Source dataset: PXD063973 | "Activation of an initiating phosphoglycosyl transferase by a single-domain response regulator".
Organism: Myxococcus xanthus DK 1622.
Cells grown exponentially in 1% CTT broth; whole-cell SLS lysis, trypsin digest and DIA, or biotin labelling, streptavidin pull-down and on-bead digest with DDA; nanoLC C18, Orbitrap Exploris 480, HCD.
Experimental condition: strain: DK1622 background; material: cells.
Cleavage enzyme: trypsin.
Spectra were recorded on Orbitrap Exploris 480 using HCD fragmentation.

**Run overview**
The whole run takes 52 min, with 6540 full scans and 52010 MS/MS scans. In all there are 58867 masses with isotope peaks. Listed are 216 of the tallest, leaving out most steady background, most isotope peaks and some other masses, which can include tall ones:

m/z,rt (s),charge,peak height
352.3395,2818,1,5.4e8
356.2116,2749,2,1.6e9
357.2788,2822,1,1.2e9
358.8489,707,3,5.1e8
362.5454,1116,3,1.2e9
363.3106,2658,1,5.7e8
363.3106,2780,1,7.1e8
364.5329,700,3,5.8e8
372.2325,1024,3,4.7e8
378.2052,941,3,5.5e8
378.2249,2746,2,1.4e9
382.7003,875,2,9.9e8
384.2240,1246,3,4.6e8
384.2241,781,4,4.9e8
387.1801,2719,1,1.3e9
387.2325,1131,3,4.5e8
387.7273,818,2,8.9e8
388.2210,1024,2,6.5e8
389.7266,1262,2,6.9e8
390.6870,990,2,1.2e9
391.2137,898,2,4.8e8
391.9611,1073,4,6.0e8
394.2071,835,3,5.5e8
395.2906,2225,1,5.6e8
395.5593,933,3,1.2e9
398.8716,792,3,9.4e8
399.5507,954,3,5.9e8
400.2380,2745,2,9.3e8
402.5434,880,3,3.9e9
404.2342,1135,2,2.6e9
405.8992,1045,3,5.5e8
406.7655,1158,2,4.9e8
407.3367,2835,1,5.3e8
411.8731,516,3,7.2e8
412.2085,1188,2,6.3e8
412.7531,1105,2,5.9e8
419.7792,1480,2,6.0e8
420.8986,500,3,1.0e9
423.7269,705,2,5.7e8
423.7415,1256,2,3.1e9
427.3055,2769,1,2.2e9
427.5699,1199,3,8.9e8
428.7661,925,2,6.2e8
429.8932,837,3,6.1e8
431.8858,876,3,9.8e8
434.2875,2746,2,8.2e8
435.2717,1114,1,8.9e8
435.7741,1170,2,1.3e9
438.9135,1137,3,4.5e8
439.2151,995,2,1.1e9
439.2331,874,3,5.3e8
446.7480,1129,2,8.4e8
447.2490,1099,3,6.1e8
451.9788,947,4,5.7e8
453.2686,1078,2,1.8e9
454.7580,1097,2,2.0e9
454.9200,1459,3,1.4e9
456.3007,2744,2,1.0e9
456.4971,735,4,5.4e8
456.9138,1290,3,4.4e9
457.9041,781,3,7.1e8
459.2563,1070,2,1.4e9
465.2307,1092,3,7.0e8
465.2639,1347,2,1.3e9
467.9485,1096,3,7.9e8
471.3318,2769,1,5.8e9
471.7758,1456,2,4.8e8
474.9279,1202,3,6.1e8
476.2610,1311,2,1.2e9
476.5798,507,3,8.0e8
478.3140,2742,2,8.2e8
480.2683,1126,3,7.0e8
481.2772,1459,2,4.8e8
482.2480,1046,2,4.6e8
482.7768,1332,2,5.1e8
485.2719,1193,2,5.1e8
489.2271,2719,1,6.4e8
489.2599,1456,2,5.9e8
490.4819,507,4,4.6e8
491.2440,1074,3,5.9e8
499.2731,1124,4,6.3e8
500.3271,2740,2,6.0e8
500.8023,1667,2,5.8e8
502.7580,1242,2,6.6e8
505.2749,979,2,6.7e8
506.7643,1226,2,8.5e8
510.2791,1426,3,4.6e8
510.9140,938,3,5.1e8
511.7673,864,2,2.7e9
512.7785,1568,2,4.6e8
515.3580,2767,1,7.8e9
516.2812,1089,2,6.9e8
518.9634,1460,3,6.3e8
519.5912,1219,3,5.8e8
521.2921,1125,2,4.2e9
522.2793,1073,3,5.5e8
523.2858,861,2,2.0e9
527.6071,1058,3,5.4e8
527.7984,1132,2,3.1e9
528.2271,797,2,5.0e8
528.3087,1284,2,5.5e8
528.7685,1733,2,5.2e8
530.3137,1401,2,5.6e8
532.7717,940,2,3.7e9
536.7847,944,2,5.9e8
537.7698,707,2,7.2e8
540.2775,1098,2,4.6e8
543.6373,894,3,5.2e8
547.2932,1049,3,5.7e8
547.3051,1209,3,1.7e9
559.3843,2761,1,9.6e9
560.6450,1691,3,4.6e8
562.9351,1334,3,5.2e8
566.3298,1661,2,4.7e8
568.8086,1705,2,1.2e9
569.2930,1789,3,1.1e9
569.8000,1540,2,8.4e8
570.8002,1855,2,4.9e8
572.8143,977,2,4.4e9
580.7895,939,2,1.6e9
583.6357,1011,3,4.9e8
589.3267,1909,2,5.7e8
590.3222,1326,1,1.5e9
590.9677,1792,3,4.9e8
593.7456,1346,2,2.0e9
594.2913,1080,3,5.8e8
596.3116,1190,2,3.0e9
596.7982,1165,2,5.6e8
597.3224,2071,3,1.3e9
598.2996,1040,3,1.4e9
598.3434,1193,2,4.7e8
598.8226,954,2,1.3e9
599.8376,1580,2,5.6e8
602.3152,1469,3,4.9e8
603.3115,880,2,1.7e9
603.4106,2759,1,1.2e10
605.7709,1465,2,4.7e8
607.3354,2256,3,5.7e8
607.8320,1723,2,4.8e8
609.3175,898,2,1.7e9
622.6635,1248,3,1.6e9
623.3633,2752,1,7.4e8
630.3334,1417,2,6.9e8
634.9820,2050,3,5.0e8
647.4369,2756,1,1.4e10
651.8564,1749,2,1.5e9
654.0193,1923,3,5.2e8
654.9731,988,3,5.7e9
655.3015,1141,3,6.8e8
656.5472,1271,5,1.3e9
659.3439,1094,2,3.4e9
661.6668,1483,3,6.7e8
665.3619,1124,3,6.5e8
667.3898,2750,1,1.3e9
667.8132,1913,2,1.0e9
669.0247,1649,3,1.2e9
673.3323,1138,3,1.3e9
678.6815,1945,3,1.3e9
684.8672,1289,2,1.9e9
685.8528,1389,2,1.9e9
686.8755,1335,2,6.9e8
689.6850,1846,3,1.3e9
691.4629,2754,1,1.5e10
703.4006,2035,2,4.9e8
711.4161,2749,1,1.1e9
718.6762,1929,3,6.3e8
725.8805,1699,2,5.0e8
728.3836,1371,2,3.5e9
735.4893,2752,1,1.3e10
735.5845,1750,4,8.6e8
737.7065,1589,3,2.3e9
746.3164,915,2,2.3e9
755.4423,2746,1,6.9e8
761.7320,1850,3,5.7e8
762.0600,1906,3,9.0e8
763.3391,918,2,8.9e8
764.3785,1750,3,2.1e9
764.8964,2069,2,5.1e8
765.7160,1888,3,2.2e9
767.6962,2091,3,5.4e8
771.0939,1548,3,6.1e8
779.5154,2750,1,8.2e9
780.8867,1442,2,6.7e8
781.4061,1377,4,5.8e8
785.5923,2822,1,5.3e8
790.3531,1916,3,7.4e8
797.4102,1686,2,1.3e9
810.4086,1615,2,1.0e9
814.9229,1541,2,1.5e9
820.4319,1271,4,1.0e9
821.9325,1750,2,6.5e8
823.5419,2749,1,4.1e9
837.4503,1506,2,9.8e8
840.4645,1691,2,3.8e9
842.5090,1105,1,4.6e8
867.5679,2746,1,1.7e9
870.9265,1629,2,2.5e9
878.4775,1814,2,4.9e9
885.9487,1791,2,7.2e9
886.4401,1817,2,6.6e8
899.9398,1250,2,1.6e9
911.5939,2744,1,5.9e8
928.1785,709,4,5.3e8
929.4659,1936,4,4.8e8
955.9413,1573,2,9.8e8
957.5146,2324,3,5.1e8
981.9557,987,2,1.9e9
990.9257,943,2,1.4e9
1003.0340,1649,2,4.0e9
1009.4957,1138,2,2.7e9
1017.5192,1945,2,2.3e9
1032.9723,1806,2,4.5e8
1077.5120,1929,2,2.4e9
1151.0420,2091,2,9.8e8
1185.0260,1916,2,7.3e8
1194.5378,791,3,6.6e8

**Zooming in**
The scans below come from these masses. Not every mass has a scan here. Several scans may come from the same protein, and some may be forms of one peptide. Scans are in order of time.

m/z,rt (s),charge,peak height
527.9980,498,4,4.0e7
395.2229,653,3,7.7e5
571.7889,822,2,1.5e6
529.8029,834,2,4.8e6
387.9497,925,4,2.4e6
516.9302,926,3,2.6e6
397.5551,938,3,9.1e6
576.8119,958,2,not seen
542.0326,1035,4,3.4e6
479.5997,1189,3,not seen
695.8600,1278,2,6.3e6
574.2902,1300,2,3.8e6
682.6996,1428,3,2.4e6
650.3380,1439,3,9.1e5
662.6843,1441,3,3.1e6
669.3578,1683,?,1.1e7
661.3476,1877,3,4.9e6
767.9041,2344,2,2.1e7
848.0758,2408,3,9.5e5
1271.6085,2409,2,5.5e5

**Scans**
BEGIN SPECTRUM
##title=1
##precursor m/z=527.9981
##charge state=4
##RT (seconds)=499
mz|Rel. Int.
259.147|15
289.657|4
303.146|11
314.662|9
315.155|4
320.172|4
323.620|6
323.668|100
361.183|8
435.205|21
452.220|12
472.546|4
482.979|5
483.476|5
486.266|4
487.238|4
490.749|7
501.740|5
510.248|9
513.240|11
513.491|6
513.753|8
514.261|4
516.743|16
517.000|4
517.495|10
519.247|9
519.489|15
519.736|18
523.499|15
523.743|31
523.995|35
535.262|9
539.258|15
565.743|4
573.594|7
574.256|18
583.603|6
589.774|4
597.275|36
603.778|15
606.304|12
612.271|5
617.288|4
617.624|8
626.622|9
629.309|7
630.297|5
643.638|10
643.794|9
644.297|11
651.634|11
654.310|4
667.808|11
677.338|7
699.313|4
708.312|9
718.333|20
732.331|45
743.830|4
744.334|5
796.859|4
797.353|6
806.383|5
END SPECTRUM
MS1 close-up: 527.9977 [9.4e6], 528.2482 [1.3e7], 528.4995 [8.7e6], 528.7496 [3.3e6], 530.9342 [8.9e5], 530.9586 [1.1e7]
Rank 1: not identified

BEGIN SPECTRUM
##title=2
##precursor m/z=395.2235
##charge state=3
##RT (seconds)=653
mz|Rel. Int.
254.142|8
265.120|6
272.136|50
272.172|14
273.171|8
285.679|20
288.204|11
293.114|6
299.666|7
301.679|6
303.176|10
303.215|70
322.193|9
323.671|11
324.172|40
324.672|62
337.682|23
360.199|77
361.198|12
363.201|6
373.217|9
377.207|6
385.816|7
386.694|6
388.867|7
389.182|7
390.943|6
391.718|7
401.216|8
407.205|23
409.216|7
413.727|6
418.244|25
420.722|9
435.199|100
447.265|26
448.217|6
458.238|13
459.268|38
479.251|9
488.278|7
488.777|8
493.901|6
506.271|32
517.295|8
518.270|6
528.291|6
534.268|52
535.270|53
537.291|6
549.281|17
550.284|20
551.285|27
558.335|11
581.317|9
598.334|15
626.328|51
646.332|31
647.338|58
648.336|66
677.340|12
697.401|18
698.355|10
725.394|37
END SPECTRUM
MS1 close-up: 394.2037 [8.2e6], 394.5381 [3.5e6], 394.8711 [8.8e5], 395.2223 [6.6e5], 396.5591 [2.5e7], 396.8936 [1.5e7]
Rank 1: ARETPAVVGAGR, high
Source protein: Phosphoenolpyruvate-protein phosphotransferase (ptsI, Q1CY71)
Peaks accounted for:
y3	303.176
y4	360.199
y5	459.268
y6	558.335
b4	458.238
b6	626.328
b7	725.394
b7(2+)	363.201
a6	598.334
a7	697.401
Probable second peptide in the scan: RDYVPMDKR, charge 3, m/z 393.87; its peaks: b2 272.136, y2 303.215, y3 418.244, b3 435.199, b4 534.268, y4 549.281, y5 646.332

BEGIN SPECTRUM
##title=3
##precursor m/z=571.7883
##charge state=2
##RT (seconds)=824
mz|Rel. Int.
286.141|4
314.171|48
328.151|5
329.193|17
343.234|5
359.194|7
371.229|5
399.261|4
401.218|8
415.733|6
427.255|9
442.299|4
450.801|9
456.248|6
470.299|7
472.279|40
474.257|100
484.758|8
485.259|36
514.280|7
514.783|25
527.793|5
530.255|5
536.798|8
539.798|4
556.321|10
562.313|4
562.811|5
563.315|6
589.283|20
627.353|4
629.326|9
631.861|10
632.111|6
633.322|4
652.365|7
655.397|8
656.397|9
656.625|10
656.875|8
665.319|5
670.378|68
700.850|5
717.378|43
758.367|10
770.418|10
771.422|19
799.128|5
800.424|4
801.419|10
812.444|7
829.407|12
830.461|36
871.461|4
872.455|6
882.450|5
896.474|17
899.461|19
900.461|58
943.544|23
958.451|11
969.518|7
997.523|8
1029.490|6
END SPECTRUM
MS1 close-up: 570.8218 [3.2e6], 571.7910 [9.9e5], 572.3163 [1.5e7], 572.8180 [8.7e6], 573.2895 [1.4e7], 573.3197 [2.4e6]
Rank 1: LAEAEVEPER, high
Source protein: Phosphoenolpyruvate-protein phosphotransferase (ptsI, Q1CY71)
Peaks accounted for:
y3	401.218
y4	530.255
y5	629.326
y6	758.367
y7	829.407
y8	958.451
y9	1029.490
b3	314.171
Probable second peptide in the scan: AELLKDPETK, charge 2, m/z 572.32; its peaks: b4 427.255, y4 474.257, y5 589.283, b6 670.378, y6 717.378, y7 830.461, b8 896.474, y8 943.544, b9 997.523

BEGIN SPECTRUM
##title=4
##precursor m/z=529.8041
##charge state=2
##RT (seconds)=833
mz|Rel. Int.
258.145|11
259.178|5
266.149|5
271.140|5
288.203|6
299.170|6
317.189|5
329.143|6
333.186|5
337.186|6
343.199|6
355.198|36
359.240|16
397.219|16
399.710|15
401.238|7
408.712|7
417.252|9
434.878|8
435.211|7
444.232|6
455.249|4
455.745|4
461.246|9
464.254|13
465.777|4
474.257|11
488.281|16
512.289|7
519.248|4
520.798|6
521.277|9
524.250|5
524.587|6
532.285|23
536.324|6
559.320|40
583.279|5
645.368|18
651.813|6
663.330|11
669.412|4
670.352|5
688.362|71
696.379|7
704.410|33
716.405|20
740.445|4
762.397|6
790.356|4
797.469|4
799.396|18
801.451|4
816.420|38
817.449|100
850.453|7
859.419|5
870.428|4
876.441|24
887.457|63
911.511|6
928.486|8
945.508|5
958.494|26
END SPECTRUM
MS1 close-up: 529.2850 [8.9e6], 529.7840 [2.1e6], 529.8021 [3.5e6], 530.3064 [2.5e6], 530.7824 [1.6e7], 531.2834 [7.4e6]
Rank 1: IQTALAQTGR, high
Source protein: Penicillin-binding protein activator LpoB (MXAN_5684, Q1D0K1)
Peaks accounted for:
y3	333.186
y4	461.246
y5	532.285
y6	645.368
y7	716.405
y8	817.449
y9	945.508
b3	343.199
y9-NH3	928.486
y9-H2O(2+)	464.254
p-H2O(2+)	520.798
Probable second peptide in the scan: VAAQEAEALR, charge 2, m/z 529.29; its peaks: y2 288.203, y3 359.240, y4 488.281, y5 559.320, y6 688.362, y7 816.420, y8 887.457, y9 958.494

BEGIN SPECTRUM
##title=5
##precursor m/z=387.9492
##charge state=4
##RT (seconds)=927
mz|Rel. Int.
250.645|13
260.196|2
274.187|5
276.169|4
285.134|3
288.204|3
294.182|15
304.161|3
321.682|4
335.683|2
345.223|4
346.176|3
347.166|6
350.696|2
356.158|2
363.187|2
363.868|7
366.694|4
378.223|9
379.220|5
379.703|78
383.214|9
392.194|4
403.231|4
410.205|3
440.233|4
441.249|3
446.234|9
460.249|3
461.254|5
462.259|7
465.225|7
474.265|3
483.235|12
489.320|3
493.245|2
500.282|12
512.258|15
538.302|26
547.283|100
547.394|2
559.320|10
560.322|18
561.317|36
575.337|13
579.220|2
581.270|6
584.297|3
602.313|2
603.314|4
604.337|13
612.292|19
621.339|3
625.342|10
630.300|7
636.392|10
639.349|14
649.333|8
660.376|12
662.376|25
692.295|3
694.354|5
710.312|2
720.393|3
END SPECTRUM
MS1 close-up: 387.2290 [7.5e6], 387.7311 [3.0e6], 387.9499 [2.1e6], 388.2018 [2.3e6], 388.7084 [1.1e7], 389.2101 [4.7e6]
Rank 1: TEGSDHALILEAHR, high
Source protein: Phosphoenolpyruvate-protein phosphotransferase (ptsI, Q1CY71)
Peaks accounted for:
y3	383.214
y4	512.258
y5	625.342
y12(3+)	440.233

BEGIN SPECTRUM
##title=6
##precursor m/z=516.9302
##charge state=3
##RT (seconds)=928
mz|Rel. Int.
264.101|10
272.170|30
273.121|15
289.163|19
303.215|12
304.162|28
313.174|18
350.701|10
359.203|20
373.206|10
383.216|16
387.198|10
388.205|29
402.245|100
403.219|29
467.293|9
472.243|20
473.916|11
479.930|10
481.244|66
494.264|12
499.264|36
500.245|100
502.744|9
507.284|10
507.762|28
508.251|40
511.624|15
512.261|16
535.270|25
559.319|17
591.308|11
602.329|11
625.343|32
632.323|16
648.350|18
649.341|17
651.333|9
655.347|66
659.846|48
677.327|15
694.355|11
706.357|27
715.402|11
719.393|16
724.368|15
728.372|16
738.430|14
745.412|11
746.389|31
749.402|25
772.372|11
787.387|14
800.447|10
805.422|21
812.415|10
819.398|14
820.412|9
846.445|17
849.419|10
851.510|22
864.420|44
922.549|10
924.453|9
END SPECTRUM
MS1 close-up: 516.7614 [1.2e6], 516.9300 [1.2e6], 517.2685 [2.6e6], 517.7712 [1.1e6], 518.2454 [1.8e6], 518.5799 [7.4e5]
Same neutral mass as scan 5, in a different charge state and at about the same time. Shared peaks include that scan's y3, y4 and y5.
Rank 1: TEGSDHALILEAHR, high
Source protein: Phosphoenolpyruvate-protein phosphotransferase (ptsI, Q1CY71)
Peaks accounted for:
y3	383.216
y4	512.261
y5	625.343
y5(2+)	313.174
y6	738.430
y7	851.510
y8	922.549
y12(2+)	659.846
y13(2+)	724.368
b9	924.453
y12-NH3(2+)	651.333

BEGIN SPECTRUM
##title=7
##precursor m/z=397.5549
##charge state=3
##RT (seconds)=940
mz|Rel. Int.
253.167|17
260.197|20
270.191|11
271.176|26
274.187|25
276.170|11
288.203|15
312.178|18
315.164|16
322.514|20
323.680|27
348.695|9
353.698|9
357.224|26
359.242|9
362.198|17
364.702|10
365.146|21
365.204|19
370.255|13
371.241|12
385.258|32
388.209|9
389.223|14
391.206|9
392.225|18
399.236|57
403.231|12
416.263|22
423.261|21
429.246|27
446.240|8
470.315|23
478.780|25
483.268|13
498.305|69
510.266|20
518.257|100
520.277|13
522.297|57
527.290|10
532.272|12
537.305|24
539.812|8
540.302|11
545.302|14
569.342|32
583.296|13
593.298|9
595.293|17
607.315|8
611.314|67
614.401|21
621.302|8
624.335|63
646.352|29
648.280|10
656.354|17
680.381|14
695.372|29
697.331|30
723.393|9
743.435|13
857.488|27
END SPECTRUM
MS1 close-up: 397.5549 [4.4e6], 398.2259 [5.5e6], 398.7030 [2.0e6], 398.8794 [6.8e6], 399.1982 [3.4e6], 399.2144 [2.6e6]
Rank 1: SFVALGAEQLR, very high
Source protein: DUF6484 domain-containing protein (BHS09_35820, A0AAE6G6Q6)
Peaks accounted for:
y2	288.203
y3	416.263
y4	545.302
y8	857.488
y8(2+)	429.246
y9(2+)	478.780
b7	646.352
y2-NH3	271.176
y3-NH3	399.236
y4-H2O	527.290
Probable second peptide in the scan: IREVASNYLK, charge 3, m/z 398.23; its peaks: y2 260.197, b2 270.191, y3 423.261, b4 498.305, y4 537.305, b5 569.342, y5 624.335, y6 695.372

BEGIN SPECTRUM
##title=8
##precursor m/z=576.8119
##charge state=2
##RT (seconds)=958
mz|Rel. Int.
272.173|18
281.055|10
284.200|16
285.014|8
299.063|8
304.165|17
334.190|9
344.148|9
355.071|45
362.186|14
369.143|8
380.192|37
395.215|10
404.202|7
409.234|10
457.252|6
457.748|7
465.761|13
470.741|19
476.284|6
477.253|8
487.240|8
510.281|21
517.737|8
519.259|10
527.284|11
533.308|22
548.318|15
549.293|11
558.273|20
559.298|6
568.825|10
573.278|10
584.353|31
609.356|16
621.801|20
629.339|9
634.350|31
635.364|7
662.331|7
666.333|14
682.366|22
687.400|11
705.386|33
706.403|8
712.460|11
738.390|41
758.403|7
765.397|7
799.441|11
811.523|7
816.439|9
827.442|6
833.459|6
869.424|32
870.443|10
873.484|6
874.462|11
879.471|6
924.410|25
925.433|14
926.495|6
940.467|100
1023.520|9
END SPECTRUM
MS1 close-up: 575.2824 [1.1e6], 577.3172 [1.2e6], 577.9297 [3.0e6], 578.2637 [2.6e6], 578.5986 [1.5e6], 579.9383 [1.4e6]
Rank 1: VIAMEVTHPR, very high
Source protein: Phospho-2-dehydro-3-deoxyheptonate aldolase (MXAN_3219, Q1D7F5)
Peaks accounted for:
y2	272.173
y3	409.234
y4	510.281
y5	609.356
y6	738.390
y7	869.424
y8	940.467
y8(2+)	470.741
y9(2+)	527.284
b3	284.200

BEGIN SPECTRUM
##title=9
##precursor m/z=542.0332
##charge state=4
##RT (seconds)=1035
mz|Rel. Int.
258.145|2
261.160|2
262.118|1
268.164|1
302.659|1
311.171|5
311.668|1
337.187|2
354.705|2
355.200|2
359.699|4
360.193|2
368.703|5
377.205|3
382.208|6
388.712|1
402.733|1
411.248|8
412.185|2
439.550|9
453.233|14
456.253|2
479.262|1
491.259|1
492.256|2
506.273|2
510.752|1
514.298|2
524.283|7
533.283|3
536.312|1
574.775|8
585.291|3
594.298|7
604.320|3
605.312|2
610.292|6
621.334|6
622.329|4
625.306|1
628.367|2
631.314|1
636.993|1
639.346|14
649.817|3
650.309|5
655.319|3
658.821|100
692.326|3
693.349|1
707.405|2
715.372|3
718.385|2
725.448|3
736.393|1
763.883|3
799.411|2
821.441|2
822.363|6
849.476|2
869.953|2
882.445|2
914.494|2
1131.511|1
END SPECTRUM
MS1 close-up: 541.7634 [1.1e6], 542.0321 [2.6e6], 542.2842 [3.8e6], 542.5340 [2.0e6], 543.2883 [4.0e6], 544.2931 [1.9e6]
Rank 1: unknown

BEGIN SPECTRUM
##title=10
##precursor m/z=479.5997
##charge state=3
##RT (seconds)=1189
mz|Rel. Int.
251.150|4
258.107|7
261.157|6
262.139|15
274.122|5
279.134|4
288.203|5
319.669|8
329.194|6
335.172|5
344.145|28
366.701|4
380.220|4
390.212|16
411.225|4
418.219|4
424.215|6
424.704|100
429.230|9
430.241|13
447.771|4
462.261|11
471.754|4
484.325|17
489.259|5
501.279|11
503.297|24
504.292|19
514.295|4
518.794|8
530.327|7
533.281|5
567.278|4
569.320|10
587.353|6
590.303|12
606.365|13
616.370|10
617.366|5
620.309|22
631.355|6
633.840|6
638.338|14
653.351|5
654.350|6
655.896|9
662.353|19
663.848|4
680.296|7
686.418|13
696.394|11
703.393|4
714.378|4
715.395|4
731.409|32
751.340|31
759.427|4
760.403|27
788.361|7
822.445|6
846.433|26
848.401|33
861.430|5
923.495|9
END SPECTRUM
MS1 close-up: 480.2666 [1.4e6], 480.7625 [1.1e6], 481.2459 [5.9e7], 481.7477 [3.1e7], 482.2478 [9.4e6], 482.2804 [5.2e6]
Rank 1: LGETLTALHATPGR, very high
Source protein: Peptidase, M61 (Glycyl aminopeptidase) family (MXAN_2577, Q1D977)
Peaks accounted for:
y3	329.194
y4	430.241
y5	501.279
y6	638.338
y6(2+)	319.669
y8	822.445
y9	923.495
y9(2+)	462.261
y10(2+)	518.794
y11(2+)	569.320
y12(2+)	633.840
y13(2+)	662.353
b5	514.295
y13-H2O(2+)	653.351

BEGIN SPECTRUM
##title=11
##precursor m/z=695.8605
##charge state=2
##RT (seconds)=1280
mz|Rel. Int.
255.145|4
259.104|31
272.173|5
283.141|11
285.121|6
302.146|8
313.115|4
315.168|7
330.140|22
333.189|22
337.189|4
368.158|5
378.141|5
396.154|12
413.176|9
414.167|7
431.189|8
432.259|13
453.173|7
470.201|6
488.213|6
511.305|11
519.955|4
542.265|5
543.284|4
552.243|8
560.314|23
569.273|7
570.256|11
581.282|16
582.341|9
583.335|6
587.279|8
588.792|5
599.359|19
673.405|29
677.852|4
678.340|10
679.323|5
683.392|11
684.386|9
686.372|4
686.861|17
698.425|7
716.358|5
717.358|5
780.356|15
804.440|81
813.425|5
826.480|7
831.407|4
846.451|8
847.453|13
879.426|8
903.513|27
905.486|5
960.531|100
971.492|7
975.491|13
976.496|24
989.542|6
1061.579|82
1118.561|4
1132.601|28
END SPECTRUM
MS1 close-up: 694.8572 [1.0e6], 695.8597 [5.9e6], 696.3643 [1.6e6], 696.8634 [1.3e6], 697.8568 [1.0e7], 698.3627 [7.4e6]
Rank 1: SGNATGVMLQVGTR, very high
Source protein: Phospho-2-dehydro-3-deoxyheptonate aldolase (MXAN_3219, Q1D7F5)
Peaks accounted for:
y3	333.189
y4	432.259
y5	560.314
y6	673.405
y7	804.440
y8	903.513
y9	960.531
y10	1061.579
y11	1132.601
b3	259.104
b4	330.140
b5	431.189
b6	488.213
b7	587.279
b9	831.407
y5-NH3	543.284
b4-NH3	313.115
b5-H2O	413.176
b5-NH3	414.167
b6-H2O	470.201
b7-H2O	569.273
b7-NH3	570.256
a4	302.146
p-H2O(2+)	686.861

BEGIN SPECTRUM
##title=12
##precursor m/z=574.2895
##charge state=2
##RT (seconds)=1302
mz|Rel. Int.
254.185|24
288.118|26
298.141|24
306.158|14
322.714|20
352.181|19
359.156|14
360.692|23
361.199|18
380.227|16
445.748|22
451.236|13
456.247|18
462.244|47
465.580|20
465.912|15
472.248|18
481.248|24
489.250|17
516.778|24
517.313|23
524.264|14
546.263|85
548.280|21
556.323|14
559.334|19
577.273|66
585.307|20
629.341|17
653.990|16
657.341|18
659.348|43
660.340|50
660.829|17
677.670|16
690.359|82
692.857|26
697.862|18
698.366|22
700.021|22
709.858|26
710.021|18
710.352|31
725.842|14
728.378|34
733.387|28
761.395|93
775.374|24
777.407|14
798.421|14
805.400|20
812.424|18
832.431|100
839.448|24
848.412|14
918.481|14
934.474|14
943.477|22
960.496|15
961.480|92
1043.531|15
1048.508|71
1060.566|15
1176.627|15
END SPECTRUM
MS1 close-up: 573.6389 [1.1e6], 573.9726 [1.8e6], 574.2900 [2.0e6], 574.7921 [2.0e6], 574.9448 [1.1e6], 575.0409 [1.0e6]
Rank 1: VSEAALDTWR, very high
Source protein: Thioesterase (MXAN_4290, Q1D4F8)
Peaks accounted for:
y2	361.199
y3	462.244
y4	577.273
y5	690.359
y6	761.395
y7	832.431
y8	961.480
y9	1048.508
b3-H2O	298.141
int SEA	288.118
int SEAA	359.156

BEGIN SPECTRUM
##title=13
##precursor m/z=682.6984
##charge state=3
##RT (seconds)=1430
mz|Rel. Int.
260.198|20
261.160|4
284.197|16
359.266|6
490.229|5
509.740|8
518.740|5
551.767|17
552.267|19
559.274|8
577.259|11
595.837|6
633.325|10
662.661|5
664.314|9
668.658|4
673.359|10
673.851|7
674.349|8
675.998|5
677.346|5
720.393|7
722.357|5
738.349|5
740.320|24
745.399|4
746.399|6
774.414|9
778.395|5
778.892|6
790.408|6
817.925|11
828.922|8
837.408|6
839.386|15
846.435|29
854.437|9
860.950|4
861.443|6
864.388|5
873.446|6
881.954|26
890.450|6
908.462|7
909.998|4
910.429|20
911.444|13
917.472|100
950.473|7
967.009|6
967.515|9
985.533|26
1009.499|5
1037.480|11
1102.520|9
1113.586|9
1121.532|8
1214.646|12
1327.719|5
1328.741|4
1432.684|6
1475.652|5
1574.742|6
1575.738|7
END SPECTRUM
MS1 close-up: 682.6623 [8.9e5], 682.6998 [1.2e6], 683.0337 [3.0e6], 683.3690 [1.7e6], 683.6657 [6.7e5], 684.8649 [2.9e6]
Rank 1: LVAAGSGYITQPDREEVKL, very high
Source protein: Suppressor of fused-like domain-containing protein (MXAN_0315, Q1DFH8)
Peaks accounted for:
y2	260.198
y3	359.266
y8	985.533
y9	1113.586
y10	1214.646
y11	1327.719
y13(2+)	774.414
y14(2+)	817.925
y15(2+)	846.435
y16(2+)	881.954
y17(2+)	917.472
y18(2+)	967.009
b3	284.197
y8-H2O	967.515
y16-NH3(2+)	873.446
y17-H2O(2+)	908.462

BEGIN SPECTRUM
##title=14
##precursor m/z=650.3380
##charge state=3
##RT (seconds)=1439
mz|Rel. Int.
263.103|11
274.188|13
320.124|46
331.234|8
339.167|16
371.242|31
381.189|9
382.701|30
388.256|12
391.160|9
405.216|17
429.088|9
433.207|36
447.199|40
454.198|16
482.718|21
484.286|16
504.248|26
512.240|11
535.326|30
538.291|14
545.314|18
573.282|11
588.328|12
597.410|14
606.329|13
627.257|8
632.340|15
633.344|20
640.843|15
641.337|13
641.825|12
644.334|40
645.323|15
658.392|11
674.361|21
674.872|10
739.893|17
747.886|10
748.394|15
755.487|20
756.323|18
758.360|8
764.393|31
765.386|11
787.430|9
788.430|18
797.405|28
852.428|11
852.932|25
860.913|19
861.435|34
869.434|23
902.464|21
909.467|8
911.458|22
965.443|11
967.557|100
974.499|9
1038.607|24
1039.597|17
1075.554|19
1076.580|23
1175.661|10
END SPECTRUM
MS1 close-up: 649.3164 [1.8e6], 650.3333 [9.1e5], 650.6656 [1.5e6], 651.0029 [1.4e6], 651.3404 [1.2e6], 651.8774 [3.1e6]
Rank 1: QVQDMTAHAPDGTLLPVR, very high
Source protein: Peptidase, M61 (Glycyl aminopeptidase) family (MXAN_2577, Q1D977)
Peaks accounted for:
y2	274.188
y3	371.242
y5	597.410
y7	755.487
y9	967.557
y9(2+)	484.286
y10	1038.607
y11	1175.661
y11(2+)	588.328
y13(2+)	674.361
y14(2+)	739.893
y15(2+)	797.405
y16(2+)	861.435
y16-H2O(2+)	852.428
y16-NH3(2+)	852.932
y17-NH3(2+)	902.464
b3-NH3	339.167
b4-NH3	454.198
b7-H2O	756.323
b8-H2O(2+)	447.199
b9-H2O(2+)	482.718
p-H2O(3+)	644.334
int TAHA	381.189

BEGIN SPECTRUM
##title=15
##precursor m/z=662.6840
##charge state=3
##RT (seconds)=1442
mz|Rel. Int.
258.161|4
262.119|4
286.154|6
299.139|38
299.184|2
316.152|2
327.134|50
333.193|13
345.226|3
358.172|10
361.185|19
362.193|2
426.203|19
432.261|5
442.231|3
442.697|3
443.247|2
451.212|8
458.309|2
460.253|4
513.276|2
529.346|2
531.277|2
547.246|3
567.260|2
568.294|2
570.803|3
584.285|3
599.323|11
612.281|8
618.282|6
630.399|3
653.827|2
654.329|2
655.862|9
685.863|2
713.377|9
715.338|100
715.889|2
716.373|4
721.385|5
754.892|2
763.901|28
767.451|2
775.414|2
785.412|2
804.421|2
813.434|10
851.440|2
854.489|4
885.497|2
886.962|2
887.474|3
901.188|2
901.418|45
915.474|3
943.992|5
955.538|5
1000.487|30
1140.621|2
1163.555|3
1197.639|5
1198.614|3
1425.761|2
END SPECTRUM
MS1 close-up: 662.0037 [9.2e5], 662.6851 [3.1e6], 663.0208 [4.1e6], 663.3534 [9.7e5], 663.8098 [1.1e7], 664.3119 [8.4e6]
Rank 1: VGGFVTDLGGQTSHTAIVAR, very high
Source protein: Phosphoenolpyruvate-protein phosphotransferase (ptsI, Q1CY71)
Peaks accounted for:
y3	345.226
y4	458.309
y5	529.346
y6	630.399
y7	767.451
y8	854.489
y9	955.538
y11	1140.621
y11(2+)	570.803
y12	1197.639
y12(2+)	599.323
y13(2+)	655.862
y14	1425.761
y14(2+)	713.377
y15(2+)	763.901
y16(2+)	813.434
y17(2+)	886.962
y18(2+)	915.474
y19(2+)	943.992
b4	361.185
b5	460.253
y15-H2O(2+)	754.892
y16-H2O(2+)	804.421
a4	333.193
a5	432.261
int GGF	262.119
int VTD	316.152

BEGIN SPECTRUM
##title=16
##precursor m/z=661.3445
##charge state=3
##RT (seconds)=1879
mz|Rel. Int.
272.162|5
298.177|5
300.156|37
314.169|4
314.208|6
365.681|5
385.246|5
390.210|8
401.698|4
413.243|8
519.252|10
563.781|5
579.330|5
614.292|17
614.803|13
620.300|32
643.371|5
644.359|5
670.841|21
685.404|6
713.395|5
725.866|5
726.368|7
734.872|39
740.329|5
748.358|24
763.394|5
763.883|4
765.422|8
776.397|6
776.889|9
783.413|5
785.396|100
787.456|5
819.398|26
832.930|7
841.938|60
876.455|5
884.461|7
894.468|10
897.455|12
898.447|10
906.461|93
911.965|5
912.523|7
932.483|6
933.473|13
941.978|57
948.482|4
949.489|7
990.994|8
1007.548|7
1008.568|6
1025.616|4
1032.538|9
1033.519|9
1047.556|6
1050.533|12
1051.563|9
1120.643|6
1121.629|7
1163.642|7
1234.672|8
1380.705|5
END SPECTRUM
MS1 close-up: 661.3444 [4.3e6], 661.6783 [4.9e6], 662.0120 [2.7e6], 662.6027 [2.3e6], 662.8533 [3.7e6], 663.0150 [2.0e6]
Rank 1: not identified
Part of the spectrum fits: TVLLESVGALYR, charge 2, m/z 660.88; its peaks: b3 314.208, y7 765.422, y8 894.468, y9 1007.548, y10 1120.643

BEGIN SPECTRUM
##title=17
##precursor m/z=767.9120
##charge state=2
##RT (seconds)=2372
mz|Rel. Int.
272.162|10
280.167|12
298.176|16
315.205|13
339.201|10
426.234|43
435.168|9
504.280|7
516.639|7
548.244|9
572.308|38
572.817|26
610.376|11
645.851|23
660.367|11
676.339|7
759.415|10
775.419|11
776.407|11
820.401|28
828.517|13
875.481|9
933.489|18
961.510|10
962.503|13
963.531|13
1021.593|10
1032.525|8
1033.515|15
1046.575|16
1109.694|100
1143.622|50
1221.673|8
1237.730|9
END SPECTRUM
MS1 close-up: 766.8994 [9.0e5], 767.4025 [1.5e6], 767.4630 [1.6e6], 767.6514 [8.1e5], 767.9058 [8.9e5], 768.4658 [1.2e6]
Rank 1: LMFPLIC[Carbamidomethyl]GVSELR, very high
Source protein: Phosphoenolpyruvate-protein phosphotransferase (ptsI, Q1CY71)
Peaks accounted for:
y4	504.280
y6	660.367
y7	820.401
y8	933.489
y9	1046.575
y10	1143.622
y10(2+)	572.308
y11(2+)	645.851
Probable second peptide in the scan: SPLQPALGELLVGLK, charge 2, m/z 767.96; its peaks: b3 298.176, b4 426.234, y8 828.517, y11 1109.694

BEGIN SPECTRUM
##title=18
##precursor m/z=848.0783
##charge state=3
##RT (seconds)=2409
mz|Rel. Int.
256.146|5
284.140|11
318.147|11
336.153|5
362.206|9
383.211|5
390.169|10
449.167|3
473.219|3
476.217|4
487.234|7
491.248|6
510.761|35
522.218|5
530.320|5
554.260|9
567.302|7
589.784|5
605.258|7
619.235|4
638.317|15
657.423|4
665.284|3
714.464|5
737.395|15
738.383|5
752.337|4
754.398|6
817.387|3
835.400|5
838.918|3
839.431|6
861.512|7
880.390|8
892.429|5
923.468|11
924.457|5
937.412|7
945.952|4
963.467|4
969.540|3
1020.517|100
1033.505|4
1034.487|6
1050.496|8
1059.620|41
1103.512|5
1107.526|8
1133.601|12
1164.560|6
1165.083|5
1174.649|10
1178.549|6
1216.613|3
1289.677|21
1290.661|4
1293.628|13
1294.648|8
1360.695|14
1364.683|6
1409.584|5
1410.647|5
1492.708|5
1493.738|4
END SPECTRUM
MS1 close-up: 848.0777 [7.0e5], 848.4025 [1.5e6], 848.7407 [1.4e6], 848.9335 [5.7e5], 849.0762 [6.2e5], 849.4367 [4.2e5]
Rank 1: TNPYEFQGLGAAC[Carbamidomethyl]LPWVFESAGK, high
Source protein: Phospho-2-dehydro-3-deoxyheptonate aldolase (MXAN_3219, Q1D7F5)
Peaks accounted for:
y4	362.206
y5	491.248
y6	638.317
y7	737.395
y8	923.468
y9	1020.517
y9(2+)	510.761
y10	1133.601
y10(2+)	567.302
y11	1293.628
y12	1364.683
y14	1492.708
b4	476.217
b5	605.258
b6	752.337
b7	880.390
b8	937.412
b9	1050.496
b10	1107.526
b11	1178.549
int PW-CO	256.146
int PW	284.140
int PWV	383.211
int PYE	390.169
Probable second peptide in the scan: TSFADDPTFLELLAR, charge 2, m/z 848.43; its peaks: b5 522.218, y9 1059.620, y10 1174.649, y11 1289.677

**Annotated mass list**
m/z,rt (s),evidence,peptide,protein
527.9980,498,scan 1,not assigned,-
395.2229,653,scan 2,ARETPAVVGAGR,ptsI
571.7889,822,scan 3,LAEAEVEPER,ptsI
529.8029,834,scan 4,IQTALAQTGR,Penicillin-binding protein activator LpoB (Q1D0K1)
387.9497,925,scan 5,TEGSDHALILEAHR,ptsI
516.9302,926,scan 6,TEGSDHALILEAHR,ptsI
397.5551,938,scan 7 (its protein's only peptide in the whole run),SFVALGAEQLR,DUF6484 domain-containing protein (A0AAE6G6Q6) (rests on one peptide)
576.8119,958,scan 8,VIAMEVTHPR,Phospho-2-dehydro-3-deoxyheptonate aldolase (Q1D7F5)
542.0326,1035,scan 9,not assigned,-
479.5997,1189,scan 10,LGETLTALHATPGR,"Peptidase, M61 (Glycyl aminopeptidase) family (Q1D977)"
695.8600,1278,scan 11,SGNATGVMLQVGTR,Phospho-2-dehydro-3-deoxyheptonate aldolase (Q1D7F5)
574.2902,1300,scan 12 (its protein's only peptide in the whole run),VSEAALDTWR,Thioesterase (Q1D4F8) (rests on one peptide)
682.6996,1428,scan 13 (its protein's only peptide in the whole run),LVAAGSGYITQPDREEVKL,Suppressor of fused-like domain-containing protein (Q1DFH8) (rests on one peptide)
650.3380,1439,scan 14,QVQDMTAHAPDGTLLPVR,"Peptidase, M61 (Glycyl aminopeptidase) family (Q1D977)"
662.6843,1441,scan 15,VGGFVTDLGGQTSHTAIVAR,ptsI
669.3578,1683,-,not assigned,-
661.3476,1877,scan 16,not assigned,-
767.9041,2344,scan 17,LMFPLIC[Carbamidomethyl]GVSELR,ptsI
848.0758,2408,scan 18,TNPYEFQGLGAAC[Carbamidomethyl]LPWVFESAGK,Phospho-2-dehydro-3-deoxyheptonate aldolase (Q1D7F5)
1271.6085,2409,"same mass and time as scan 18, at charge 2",TNPYEFQGLGAAC[Carbamidomethyl]LPWVFESAGK,Phospho-2-dehydro-3-deoxyheptonate aldolase (Q1D7F5)

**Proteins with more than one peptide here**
- Scans 2, 3, 5, 6, 15 and 17: 5 peptides of Phosphoenolpyruvate-protein phosphotransferase (ptsI, Q1CY71). These scans cover residues 40-49, 73-86, 186-217 and 398-410 of its 617 residues.
- Scans 8, 11 and 18: 3 peptides of Phospho-2-dehydro-3-deoxyheptonate aldolase (MXAN_3219, Q1D7F5). These scans cover residues 140-162, 167-176 and 188-201 of its 372 residues.
- Scans 10 and 14: 2 peptides of Peptidase, M61 (Glycyl aminopeptidase) family (MXAN_2577, Q1D977). These scans cover residues 52-69 and 322-335 of its 591 residues.